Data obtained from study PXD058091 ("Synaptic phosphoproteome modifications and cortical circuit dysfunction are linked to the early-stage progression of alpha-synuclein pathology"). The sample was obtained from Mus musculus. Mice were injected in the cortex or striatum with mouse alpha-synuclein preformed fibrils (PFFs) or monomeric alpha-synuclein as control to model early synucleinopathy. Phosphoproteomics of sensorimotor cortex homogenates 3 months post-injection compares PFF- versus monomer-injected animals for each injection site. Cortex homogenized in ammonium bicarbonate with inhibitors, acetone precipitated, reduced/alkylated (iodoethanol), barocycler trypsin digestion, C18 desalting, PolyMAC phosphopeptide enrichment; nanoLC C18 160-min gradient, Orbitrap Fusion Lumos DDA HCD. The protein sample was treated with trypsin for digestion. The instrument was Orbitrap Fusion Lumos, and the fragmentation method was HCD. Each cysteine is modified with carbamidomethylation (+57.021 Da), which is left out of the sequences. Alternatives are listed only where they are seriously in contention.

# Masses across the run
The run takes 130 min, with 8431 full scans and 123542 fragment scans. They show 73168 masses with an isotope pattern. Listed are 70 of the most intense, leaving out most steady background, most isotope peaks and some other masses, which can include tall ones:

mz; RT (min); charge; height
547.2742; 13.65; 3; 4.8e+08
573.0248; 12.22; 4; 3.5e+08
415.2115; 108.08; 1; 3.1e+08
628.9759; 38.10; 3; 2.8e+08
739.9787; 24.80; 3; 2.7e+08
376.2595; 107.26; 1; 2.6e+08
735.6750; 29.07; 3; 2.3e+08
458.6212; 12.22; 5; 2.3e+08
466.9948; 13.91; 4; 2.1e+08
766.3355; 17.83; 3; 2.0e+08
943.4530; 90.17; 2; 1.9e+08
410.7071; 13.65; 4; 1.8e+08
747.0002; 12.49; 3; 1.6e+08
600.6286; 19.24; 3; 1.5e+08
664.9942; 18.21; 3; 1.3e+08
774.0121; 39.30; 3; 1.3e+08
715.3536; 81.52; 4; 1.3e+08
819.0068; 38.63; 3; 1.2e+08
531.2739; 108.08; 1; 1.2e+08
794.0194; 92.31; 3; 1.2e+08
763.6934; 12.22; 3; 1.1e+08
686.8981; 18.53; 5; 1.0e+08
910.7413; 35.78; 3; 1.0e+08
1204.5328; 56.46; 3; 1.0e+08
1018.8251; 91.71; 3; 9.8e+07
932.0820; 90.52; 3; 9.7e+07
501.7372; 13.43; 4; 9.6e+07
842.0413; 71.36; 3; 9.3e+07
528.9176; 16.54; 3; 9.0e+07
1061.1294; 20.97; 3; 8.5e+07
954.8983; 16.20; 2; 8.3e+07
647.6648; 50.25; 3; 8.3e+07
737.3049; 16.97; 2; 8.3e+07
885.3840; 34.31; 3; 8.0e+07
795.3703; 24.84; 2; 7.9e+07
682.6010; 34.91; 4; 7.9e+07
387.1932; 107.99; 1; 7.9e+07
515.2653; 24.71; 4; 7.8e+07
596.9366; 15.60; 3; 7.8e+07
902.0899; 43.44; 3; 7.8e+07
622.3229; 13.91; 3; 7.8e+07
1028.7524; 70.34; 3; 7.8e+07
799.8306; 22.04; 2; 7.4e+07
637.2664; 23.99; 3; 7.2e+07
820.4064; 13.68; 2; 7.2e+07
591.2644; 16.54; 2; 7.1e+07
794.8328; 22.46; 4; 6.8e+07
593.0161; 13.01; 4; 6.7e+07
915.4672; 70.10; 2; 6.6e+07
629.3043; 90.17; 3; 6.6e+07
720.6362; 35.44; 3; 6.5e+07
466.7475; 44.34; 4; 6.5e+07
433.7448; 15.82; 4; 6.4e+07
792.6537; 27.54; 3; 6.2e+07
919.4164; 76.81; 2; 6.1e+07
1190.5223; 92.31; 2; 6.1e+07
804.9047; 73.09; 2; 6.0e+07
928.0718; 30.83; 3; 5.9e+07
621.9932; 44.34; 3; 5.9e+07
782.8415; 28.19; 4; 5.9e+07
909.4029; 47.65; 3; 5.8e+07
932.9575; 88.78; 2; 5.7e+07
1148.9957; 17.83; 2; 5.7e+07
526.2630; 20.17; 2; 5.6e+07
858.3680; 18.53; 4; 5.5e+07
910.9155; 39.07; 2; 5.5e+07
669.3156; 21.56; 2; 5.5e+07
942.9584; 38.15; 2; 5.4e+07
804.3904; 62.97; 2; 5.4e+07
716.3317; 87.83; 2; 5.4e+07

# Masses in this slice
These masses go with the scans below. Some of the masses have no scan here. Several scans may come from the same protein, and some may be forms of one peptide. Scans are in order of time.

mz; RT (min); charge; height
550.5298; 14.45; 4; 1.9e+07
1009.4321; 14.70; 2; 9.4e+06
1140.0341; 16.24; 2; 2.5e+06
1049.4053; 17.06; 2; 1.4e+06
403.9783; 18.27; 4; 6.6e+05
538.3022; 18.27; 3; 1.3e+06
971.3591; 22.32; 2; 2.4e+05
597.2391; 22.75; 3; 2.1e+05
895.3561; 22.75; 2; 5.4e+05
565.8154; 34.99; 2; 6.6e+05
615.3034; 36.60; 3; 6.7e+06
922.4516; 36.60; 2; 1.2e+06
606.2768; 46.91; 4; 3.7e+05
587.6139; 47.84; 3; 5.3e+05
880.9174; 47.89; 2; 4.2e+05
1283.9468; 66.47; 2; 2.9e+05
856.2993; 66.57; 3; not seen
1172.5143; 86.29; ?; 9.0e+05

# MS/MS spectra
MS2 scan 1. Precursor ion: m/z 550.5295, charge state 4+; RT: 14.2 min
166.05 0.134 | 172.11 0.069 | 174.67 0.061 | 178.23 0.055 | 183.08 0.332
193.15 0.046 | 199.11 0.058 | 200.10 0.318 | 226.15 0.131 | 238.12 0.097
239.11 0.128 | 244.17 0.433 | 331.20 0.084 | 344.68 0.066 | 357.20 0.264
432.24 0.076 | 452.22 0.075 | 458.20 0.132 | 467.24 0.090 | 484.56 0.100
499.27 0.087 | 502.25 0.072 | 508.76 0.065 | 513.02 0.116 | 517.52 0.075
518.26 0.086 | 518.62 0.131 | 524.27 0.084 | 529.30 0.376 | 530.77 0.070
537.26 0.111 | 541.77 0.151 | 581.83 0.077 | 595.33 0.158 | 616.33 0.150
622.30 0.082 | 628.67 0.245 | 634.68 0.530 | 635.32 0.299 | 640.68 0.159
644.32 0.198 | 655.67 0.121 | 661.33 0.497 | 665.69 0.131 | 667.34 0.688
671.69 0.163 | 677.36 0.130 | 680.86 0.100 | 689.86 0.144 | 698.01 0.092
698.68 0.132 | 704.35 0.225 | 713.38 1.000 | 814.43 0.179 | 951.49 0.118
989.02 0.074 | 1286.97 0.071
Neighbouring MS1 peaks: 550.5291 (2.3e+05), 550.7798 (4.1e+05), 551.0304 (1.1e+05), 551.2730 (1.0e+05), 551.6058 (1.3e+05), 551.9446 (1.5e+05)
Top candidate: AQGQIRS(+79.97)PTKTHTPSPTSPK [likely, 75%] or AQGQIRSPT(+79.97)KTHTPSPTSPK [unlikely, 15%] or AQGQIRSPTKT(+79.97)HTPSPTSPK [unlikely, 5%]
Peak identities for the first candidate: 172.11 a2; 183.08 b2-NH3; 199.11 internal-PT; 200.10 b2; 226.15 y2-H2O; 239.11 b3-H2O; 244.17 y2; 331.20 y3; 357.20 y7++; 432.24 y4; 467.24 y9-H2O++; 518.26 y10-NH3++; 529.30 y5; 616.33 y6; 667.34 y18+++; 680.86 y13-H2O++; 689.86 y13++; 713.38 y7; 814.43 y8; 951.49 y9

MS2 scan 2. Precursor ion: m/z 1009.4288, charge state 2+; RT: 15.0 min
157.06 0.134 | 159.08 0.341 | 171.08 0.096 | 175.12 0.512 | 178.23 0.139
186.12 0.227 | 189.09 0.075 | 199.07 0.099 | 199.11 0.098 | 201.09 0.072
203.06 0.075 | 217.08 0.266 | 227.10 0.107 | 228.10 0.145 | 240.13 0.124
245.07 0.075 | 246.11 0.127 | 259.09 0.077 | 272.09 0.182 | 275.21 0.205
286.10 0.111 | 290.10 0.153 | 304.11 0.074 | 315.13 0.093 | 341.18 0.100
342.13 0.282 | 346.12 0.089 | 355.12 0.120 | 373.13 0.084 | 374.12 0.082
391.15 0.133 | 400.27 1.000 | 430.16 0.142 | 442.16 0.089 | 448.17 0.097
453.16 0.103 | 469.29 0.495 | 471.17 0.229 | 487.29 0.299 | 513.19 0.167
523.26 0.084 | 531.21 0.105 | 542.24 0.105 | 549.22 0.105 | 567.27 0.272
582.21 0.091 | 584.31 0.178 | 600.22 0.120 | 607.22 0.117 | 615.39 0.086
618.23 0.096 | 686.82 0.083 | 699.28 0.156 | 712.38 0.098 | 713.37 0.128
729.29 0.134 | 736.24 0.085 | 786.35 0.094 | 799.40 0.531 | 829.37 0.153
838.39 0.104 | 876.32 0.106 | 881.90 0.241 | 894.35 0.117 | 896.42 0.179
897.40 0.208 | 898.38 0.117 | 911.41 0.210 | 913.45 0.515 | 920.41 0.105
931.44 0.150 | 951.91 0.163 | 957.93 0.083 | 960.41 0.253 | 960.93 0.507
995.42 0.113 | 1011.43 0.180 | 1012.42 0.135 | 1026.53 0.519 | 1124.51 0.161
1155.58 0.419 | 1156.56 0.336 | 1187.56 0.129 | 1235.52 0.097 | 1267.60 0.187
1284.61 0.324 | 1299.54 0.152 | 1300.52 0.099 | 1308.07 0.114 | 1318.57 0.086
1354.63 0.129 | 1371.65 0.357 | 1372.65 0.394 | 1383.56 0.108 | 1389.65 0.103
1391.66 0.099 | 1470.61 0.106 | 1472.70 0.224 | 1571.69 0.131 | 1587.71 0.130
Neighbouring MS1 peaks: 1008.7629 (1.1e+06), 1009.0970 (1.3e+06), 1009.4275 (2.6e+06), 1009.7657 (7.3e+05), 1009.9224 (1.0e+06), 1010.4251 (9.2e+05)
Top candidate: SASSDTSEELNSQDS(+79.97)PKR [probable, 90%]
Peak identities: 159.08 b2; 171.08 internal-TS-H2O; 175.12 y1; 189.09 internal-TS; 199.07 internal-DT-H2O; 217.08 internal-DT; 228.10 b3-H2O; 246.11 b3; 272.09 internal-SSD-H2O; 290.10 internal-SSD; 315.13 b4-H2O; 346.12 internal-SEE; 391.15 internal-SSDT; 400.27 y3; 430.16 b5-H2O; 448.17 b5; 469.29 y4-H3PO4; 531.21 b6-H2O; 549.22 b6; 567.27 y4; 584.31 y5-H3PO4; 618.23 b7-H2O; 712.38 y6-H3PO4; 799.40 y7-H3PO4; 876.32 b9-H2O; 894.35 b9; 897.40 y7; 913.45 y8-H3PO4; 960.41 precursor-H3PO4++; 1011.43 y8; 1026.53 y9-H3PO4; 1124.51 y9; 1155.58 y10-H3PO4; 1235.52 y10-H2O; 1284.61 y11-H3PO4; 1371.65 y12-H3PO4; 1372.65 y12-H3PO4 iso1; 1472.70 y13-H3PO4; 1587.71 y14-H3PO4

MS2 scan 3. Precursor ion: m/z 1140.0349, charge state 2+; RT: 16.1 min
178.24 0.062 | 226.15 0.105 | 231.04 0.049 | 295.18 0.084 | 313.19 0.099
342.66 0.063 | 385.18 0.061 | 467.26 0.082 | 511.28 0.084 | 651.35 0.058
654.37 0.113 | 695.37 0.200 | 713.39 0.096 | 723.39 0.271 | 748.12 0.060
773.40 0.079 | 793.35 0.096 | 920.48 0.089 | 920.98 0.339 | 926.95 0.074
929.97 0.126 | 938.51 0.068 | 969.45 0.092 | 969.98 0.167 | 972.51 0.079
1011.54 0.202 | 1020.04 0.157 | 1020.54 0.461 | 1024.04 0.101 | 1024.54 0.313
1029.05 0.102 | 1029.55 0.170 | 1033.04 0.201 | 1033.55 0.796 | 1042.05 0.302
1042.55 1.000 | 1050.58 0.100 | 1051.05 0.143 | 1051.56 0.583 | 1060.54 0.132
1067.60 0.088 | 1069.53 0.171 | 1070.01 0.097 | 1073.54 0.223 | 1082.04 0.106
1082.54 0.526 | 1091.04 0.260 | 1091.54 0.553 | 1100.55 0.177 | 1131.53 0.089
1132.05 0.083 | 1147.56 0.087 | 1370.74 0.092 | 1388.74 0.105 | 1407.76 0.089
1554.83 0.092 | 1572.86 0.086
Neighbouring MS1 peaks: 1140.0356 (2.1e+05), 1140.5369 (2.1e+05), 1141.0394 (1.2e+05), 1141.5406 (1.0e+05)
Top candidate: AQGQIRS(+79.97)PTKTHTPSPTS(+79.97)PK [unlikely, 30%] or AQGQIRSPTKTHT(+79.97)PSPTS(+79.97)PK [unlikely, 30%] or AQGQIRSPTKT(+79.97)HTPSPTS(+79.97)PK [unlikely, 5%] or AQGQIRS(+79.97)PTKTHTPS(+79.97)PTSPK [unlikely, 5%]
Peak identities for the first candidate: 226.15 y2-H2O; 313.19 y3-H3PO4; 385.18 b4; 511.28 y5-H3PO4; 654.37 b6; 695.37 y7-H3PO4; 723.39 b7-H3PO4; 793.35 y7; 969.45 b18-H3PO4++; 1091.04 precursor-H3PO4++; 1091.54 precursor-H3PO4++ iso1; 1131.53 precursor-NH3++; 1147.56 b10; 1388.74 b13-H3PO4

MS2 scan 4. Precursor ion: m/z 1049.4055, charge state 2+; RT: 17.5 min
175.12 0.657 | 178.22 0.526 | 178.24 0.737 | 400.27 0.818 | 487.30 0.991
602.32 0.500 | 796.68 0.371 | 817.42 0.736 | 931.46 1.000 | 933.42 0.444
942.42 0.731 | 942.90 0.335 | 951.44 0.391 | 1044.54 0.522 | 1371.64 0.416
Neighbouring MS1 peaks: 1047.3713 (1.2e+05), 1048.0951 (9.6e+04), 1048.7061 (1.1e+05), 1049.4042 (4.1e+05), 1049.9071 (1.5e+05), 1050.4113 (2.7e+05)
Top candidate: SASS(+79.97)DTS(+79.97)EELNSQDSPKR [unlikely, 30%] or SASSDT(+79.97)S(+79.97)EELNSQDSPKR [unlikely, 15%] or SAS(+79.97)SDTS(+79.97)EELNSQDSPKR [unlikely, 15%] or S(+79.97)ASSDTS(+79.97)EELNSQDSPKR [unlikely, 5%]
Peak identities for the first candidate: 175.12 y1; 400.27 y3; 487.30 y4; 817.42 y7; 931.46 y8; 1044.54 y9; 1371.64 y12-H3PO4

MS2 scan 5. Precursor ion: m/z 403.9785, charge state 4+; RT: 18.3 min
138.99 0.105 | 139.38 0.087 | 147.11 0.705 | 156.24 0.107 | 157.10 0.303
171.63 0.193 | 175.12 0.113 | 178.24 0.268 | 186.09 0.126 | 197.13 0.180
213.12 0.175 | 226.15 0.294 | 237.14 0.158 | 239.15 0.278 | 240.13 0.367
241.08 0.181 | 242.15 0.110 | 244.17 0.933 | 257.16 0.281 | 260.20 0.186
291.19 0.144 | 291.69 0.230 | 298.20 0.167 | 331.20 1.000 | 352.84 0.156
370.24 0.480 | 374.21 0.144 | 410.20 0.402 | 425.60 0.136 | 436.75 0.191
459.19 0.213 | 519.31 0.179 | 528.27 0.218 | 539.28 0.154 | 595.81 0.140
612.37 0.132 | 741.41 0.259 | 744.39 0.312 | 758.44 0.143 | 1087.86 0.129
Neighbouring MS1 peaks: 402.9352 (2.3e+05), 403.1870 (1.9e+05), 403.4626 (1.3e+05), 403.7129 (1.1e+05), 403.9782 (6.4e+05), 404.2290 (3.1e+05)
Top candidate: KQIEELKGQEVSPK [confident, 99%]
Peak identities: 147.11 y1; 157.10 y3-H2O++; 186.09 internal-GQ; 226.15 y2-H2O; 239.15 b2-H2O; 240.13 b2-NH3; 242.15 internal-QI; 244.17 y2; 257.16 b2; 331.20 y3; 370.24 b3; 436.75 y8++; 741.41 b6; 744.39 y7

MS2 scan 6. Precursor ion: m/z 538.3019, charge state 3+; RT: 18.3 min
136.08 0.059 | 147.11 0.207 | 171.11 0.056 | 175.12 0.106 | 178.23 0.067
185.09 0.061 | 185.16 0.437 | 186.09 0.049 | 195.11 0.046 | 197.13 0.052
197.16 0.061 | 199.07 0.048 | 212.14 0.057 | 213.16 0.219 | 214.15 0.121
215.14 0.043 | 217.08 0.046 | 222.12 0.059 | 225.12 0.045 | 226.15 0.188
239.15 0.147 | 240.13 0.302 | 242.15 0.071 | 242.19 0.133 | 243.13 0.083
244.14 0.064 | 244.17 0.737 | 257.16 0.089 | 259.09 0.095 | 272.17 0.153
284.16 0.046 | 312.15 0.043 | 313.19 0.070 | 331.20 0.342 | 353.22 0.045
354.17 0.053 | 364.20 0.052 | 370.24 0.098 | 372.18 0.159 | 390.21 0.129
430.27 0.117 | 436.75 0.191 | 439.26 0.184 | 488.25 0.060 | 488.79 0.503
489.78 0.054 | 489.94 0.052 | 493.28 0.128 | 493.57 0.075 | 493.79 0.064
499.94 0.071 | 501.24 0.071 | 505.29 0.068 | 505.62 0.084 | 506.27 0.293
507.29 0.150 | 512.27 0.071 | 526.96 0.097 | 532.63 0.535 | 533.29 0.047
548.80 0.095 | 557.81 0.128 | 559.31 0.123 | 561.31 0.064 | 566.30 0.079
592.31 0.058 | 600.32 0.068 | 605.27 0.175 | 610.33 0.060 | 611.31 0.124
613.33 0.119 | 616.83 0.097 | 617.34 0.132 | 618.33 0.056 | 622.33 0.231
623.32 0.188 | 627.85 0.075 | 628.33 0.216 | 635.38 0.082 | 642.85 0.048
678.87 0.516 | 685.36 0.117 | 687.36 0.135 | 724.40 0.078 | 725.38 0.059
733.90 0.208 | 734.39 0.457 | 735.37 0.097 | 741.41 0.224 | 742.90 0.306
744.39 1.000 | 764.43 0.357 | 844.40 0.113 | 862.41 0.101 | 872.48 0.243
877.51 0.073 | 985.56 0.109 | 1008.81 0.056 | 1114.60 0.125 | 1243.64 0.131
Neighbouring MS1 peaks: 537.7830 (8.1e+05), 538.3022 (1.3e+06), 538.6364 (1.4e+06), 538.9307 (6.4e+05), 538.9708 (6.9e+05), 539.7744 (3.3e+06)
The same neutral mass as scan 5, at another charge and at about the same time. Shared peaks include that scan's b2, b3, b6, y1, y2, y3, y7 and y8++.
Top candidate: KQIEELKGQEVSPK [confident, 99%]
Peak identities: 147.11 y1; 185.09 internal-SP; 186.09 internal-GQ; 214.15 internal-QI-CO; 215.14 internal-IE-CO; 225.12 internal-IE-H2O; 226.15 y2-H2O; 239.15 b2-H2O; 240.13 b2-NH3; 242.15 internal-QI; 242.19 internal-LK; 243.13 internal-IE; 244.17 y2; 257.16 b2; 259.09 internal-EE; 284.16 internal-VSP; 313.19 y3-H2O; 331.20 y3; 353.22 b3-NH3; 354.17 internal-IEE-H2O; 370.24 b3; 372.18 internal-IEE; 430.27 y4; 436.75 y8++; 493.28 y9++; 532.63 precursor-NH3+++; 548.80 y10-H2O++; 557.81 y10++; 559.31 y5; 592.31 b10++; 610.33 b5-H2O; 611.31 b5-NH3; 613.33 y11-H2O++; 622.33 y11++; 628.33 b5; 678.87 y12++; 685.36 b12++; 687.36 y6; 724.40 b6-NH3; 725.38 b13-NH3++; 733.90 b13++; 734.39 y13-NH3++; 741.41 b6; 742.90 y13++; 744.39 y7; 872.48 y8; 985.56 y9; 1114.60 y10; 1243.64 y11

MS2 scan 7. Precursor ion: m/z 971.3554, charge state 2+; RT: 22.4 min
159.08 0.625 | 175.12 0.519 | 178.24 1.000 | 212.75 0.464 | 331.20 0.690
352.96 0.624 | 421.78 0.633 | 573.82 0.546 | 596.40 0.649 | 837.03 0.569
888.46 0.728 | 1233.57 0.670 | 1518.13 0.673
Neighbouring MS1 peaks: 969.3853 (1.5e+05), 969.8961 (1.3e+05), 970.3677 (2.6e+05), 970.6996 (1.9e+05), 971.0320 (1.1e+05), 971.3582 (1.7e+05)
Top candidate: SAS(+79.97)S(+79.97)DTSEELNSQDSPK [possible, 45%] or S(+79.97)ASS(+79.97)DTSEELNSQDSPK [unlikely, 10%] or S(+79.97)AS(+79.97)SDTSEELNSQDSPK [unlikely, 10%] or SASS(+79.97)DT(+79.97)SEELNSQDSPK [unlikely, 5%]
Peak identities for the first candidate: 159.08 b2; 331.20 y3; 888.46 y8; 1233.57 y11

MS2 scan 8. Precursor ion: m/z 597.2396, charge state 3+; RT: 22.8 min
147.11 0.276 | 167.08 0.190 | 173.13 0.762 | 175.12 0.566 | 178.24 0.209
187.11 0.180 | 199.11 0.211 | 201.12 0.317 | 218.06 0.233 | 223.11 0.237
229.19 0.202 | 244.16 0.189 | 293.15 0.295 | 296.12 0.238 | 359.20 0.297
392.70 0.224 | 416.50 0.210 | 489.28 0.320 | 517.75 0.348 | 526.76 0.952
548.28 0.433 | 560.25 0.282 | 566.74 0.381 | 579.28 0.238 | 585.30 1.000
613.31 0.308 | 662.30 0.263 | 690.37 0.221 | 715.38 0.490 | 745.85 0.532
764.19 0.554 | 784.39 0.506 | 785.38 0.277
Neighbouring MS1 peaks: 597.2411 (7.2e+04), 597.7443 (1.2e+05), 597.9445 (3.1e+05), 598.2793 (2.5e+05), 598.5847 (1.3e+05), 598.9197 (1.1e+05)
Top candidate: KGS(+79.97)S(+79.97)DELQAEPEPSR [probable, 90%]
Peak identities: 175.12 y1; 293.15 y5++; 359.20 y3; 585.30 y5; 764.19 b6; 785.38 y7

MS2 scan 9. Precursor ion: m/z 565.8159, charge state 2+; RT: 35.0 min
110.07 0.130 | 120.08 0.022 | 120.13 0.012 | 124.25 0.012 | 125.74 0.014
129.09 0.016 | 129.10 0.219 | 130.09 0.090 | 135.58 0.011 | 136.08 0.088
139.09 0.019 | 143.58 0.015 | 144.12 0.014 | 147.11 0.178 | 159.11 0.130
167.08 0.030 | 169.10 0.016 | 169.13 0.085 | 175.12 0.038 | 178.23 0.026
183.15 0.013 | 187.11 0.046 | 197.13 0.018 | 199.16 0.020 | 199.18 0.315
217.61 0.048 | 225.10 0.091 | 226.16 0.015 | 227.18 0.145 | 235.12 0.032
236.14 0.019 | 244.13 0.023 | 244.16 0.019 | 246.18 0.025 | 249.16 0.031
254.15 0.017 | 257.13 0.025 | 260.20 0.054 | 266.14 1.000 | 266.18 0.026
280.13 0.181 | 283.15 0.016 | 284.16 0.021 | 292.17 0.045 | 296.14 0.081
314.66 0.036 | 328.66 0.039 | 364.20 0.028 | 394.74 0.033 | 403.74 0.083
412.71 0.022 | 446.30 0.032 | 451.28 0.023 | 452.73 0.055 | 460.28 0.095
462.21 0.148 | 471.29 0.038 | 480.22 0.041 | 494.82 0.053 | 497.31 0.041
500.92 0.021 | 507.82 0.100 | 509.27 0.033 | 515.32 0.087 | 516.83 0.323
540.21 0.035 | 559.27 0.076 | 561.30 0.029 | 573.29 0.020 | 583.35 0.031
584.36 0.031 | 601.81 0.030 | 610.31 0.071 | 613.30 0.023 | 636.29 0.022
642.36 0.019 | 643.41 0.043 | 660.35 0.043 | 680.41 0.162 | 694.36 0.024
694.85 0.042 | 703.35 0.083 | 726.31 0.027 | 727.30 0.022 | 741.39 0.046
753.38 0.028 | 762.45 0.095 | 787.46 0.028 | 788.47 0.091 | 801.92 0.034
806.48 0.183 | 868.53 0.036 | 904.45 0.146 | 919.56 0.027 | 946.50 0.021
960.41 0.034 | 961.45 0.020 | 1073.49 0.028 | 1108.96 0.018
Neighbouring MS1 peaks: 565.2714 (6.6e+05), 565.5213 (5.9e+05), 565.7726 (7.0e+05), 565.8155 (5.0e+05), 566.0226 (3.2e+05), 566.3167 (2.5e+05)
Top candidate: LLYKTS(+79.97)VVK [possible, 60%] or LLYKT(+79.97)SVVK [unlikely, 35%]
Peak identities for the first candidate: 129.10 y1-H2O; 130.09 y1-NH3; 136.08 immonium Y; 147.11 y1; 199.18 a2; 227.18 b2; 246.18 y2; 403.74 y7-H3PO4++; 452.73 y7++; 460.28 y8-H3PO4++; 509.27 y8++; 515.32 y5-H3PO4; 516.83 precursor-H3PO4++; 613.30 y5; 643.41 y6-H3PO4; 741.39 y6; 787.46 b7-H3PO4; 806.48 y7-H3PO4; 904.45 y7; 919.56 y8-H3PO4

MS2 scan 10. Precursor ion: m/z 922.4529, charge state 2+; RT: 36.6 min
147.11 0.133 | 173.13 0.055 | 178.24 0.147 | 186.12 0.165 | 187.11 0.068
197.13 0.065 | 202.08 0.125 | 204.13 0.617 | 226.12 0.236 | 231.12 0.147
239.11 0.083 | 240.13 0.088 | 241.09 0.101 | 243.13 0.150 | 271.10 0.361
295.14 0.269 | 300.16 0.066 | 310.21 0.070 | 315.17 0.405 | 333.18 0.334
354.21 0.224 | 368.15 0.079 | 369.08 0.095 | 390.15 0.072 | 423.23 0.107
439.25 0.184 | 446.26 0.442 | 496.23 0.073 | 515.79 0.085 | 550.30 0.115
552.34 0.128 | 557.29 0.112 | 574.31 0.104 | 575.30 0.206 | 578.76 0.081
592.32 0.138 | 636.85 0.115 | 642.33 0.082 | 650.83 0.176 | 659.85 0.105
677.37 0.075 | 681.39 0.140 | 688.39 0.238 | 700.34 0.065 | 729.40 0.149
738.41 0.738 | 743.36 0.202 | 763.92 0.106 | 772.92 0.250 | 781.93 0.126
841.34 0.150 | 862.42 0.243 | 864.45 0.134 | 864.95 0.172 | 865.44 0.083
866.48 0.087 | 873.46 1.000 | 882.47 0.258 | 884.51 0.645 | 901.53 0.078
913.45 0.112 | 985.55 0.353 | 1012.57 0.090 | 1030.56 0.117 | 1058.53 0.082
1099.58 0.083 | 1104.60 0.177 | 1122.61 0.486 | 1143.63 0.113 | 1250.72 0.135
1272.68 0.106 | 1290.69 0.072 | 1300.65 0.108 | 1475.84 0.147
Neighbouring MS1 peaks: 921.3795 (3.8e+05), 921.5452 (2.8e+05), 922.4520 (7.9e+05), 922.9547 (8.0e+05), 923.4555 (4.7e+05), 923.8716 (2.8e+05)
Top candidate: SNS(+79.97)PQKHTPVLELEGK [confident, 98%]
Peak identities: 147.11 y1; 186.12 y2-H2O; 187.11 y2-NH3; 202.08 b2; 204.13 y2; 226.12 internal-PQ; 239.11 internal-HT; 243.13 internal-LE; 271.10 b3-H3PO4; 300.16 internal-LEG; 310.21 internal-PVL; 315.17 y3-H2O; 333.18 y3; 354.21 internal-PQK; 368.15 b4-H3PO4; 369.08 b3; 439.25 internal-PVLE; 446.26 y4; 552.34 internal-PVLEL; 557.29 y5-H2O; 575.30 y5; 578.76 b10++; 592.32 internal-PQKHT; 650.83 b12-H3PO4++; 681.39 internal-PVLELE; 688.39 y6; 729.40 y13-H2O++; 738.41 y13++; 772.92 y14-H3PO4++; 841.34 b7-H2O; 862.42 b8-H3PO4; 873.46 precursor-H3PO4++; 884.51 y8; 913.45 precursor-H2O++; 985.55 y9; 1104.60 y10-H2O; 1122.61 y10; 1250.72 y11

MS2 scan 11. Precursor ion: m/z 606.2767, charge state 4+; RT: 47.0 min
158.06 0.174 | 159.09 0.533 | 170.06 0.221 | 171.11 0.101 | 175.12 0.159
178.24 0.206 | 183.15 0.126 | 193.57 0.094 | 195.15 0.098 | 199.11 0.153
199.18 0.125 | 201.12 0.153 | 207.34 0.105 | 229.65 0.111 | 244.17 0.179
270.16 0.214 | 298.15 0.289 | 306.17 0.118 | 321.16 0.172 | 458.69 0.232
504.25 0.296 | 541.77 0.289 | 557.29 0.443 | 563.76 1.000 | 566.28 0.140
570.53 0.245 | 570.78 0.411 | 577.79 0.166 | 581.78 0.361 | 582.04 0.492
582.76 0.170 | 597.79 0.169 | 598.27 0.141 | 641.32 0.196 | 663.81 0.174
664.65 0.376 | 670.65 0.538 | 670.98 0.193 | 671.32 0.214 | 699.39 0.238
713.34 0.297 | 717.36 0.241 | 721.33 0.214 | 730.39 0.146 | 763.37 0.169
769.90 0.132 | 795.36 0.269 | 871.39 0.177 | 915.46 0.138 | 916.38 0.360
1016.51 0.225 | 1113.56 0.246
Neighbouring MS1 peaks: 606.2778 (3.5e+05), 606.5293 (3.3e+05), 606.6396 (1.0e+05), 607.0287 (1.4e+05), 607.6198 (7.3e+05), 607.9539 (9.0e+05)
Top candidate: WKELSKEDLS(+79.97)PICDHSQNR [possible, 60%] or WKELS(+79.97)KEDLSPICDHSQNR [unlikely, 30%]
Peak identities for the first candidate: 159.09 immonium W; 175.12 y1; 298.15 b2-NH3; 321.16 y5++; 458.69 y7++; 504.25 y4; 563.76 y9++; 581.78 precursor-H3PO4++++; 582.04 precursor-H3PO4++++ iso1; 598.27 y10-H3PO4++; 641.32 y5; 916.38 y7; 1016.51 b8

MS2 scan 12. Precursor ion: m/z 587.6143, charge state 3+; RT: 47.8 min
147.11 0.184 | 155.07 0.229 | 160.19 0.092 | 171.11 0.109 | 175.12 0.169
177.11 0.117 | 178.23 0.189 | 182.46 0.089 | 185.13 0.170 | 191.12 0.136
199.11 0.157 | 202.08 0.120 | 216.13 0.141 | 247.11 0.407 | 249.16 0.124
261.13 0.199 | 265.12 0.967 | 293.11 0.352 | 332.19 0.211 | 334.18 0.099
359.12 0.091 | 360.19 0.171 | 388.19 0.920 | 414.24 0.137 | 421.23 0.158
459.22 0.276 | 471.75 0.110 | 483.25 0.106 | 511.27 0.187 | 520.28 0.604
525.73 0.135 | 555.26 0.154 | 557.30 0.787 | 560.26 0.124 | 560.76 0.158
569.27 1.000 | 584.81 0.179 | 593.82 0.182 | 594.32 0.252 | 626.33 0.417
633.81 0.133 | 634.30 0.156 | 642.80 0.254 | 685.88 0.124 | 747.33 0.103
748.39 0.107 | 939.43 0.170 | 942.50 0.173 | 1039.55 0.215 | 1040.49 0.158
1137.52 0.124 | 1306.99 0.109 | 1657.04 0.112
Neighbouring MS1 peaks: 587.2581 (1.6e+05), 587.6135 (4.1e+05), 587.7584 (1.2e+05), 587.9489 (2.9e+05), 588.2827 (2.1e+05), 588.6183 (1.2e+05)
Top candidate: EYLAFPTSKS(+79.97)PGAGQK [probable, 95%]
Peak identities: 147.11 y1; 171.11 internal-PT-CO; 185.13 internal-LA; 199.11 internal-PT; 216.13 internal-SK; 265.12 a2; 293.11 b2; 332.19 y3; 388.19 b3-H2O; 421.23 y9-H3PO4++; 459.22 b4-H2O; 471.75 y10-H3PO4++; 520.28 y11-H3PO4++; 557.30 y6; 560.26 y11-H2O++; 560.76 y11-NH3++; 569.27 y11++; 593.82 y12-H3PO4++; 626.33 y7-H3PO4; 633.81 y12-H2O++; 634.30 y12-NH3++; 642.80 y12++; 685.88 y14-H3PO4++; 939.43 y9; 942.50 y10-H3PO4; 1039.55 y11-H3PO4; 1040.49 y10; 1137.52 y11

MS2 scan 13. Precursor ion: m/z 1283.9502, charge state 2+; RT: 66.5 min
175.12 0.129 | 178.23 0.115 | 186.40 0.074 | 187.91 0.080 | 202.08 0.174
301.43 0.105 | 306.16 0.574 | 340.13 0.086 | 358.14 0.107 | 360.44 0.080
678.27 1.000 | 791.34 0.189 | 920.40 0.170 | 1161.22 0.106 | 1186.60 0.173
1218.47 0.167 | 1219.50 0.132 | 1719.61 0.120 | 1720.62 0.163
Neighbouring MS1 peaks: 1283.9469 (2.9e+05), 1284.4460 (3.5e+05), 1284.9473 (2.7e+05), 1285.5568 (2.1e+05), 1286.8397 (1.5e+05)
Top candidate: SNSSYLGS(+79.97)DEMGS(+79.97)GDELPCDMR [unlikely, 25%] or SNSS(+79.97)YLGSDEMGS(+79.97)GDELPCDMR [unlikely, 25%] or SNS(+79.97)SYLGSDEMGS(+79.97)GDELPCDMR [unlikely, 20%] or SNSSY(+79.97)LGSDEMGS(+79.97)GDELPCDMR [unlikely, 15%]
Peak identities for the first candidate: 175.12 y1; 202.08 b2; 306.16 y2; 358.14 b4-H2O; 678.27 y5; 791.34 y6; 920.40 y7; 1218.47 y11-H3PO4

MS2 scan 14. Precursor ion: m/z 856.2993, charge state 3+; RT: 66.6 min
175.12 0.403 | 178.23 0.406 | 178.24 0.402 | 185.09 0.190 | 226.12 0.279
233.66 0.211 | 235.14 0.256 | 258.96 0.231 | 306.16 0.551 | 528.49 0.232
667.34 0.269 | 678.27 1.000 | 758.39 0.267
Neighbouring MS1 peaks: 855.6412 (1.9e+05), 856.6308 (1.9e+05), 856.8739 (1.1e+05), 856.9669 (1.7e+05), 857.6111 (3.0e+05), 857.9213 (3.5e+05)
Top candidate: unknown

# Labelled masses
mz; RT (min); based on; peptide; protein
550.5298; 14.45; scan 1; AQGQIRS(+79.97)PTKTHTPSPTSPK (site uncertain); Cap2
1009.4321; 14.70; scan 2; SASSDTSEELNSQDS(+79.97)PKR; Nherf1
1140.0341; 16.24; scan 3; AQGQIRS(+79.97)PTKTHTPSPTS(+79.97)PK (only a guess); Cap2, if the peptide is right
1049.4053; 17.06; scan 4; SASS(+79.97)DTS(+79.97)EELNSQDSPKR (only a guess); Nherf1, if the peptide is right
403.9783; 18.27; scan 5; KQIEELKGQEVSPK; Uchl1
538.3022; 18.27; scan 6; KQIEELKGQEVSPK; Uchl1
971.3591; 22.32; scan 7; SAS(+79.97)S(+79.97)DTSEELNSQDSPK (only a guess); Nherf1, if the peptide is right
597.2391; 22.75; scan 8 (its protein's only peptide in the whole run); KGS(+79.97)S(+79.97)DELQAEPEPSR; Dlg1 (rests on one peptide)
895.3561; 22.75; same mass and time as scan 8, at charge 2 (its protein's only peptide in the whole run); KGS(+79.97)S(+79.97)DELQAEPEPSR; Dlg1 (rests on one peptide)
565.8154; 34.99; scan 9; LLYKTS(+79.97)VVK (site uncertain); Smpd3
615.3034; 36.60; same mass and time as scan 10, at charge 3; SNS(+79.97)PQKHTPVLELEGK; Cap2
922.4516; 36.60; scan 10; SNS(+79.97)PQKHTPVLELEGK; Cap2
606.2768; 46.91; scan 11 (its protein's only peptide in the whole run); WKELSKEDLS(+79.97)PICDHSQNR (site uncertain); Ptpn2 (rests on one peptide)
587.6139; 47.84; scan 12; EYLAFPTSKS(+79.97)PGAGQK; Smpd3
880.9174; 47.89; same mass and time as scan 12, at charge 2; EYLAFPTSKS(+79.97)PGAGQK; Smpd3
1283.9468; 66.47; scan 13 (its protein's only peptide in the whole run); SNSSYLGS(+79.97)DEMGS(+79.97)GDELPCDMR (site uncertain); Prex1 (rests on one peptide)
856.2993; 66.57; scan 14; unknown; -
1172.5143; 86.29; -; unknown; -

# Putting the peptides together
- Scans 1 and 10: 2 peptides of Adenylyl cyclase-associated protein 2 (Cap2, Q9CYT6). These scans cover residues 294-329 of its 476 residues. Scan 3 may belong here too.
- Scans 9 and 12: 2 peptides of Sphingomyelin phosphodiesterase 3 (Smpd3, Q9JJY3). These scans cover residues 321-329 and 578-593 of its 655 residues.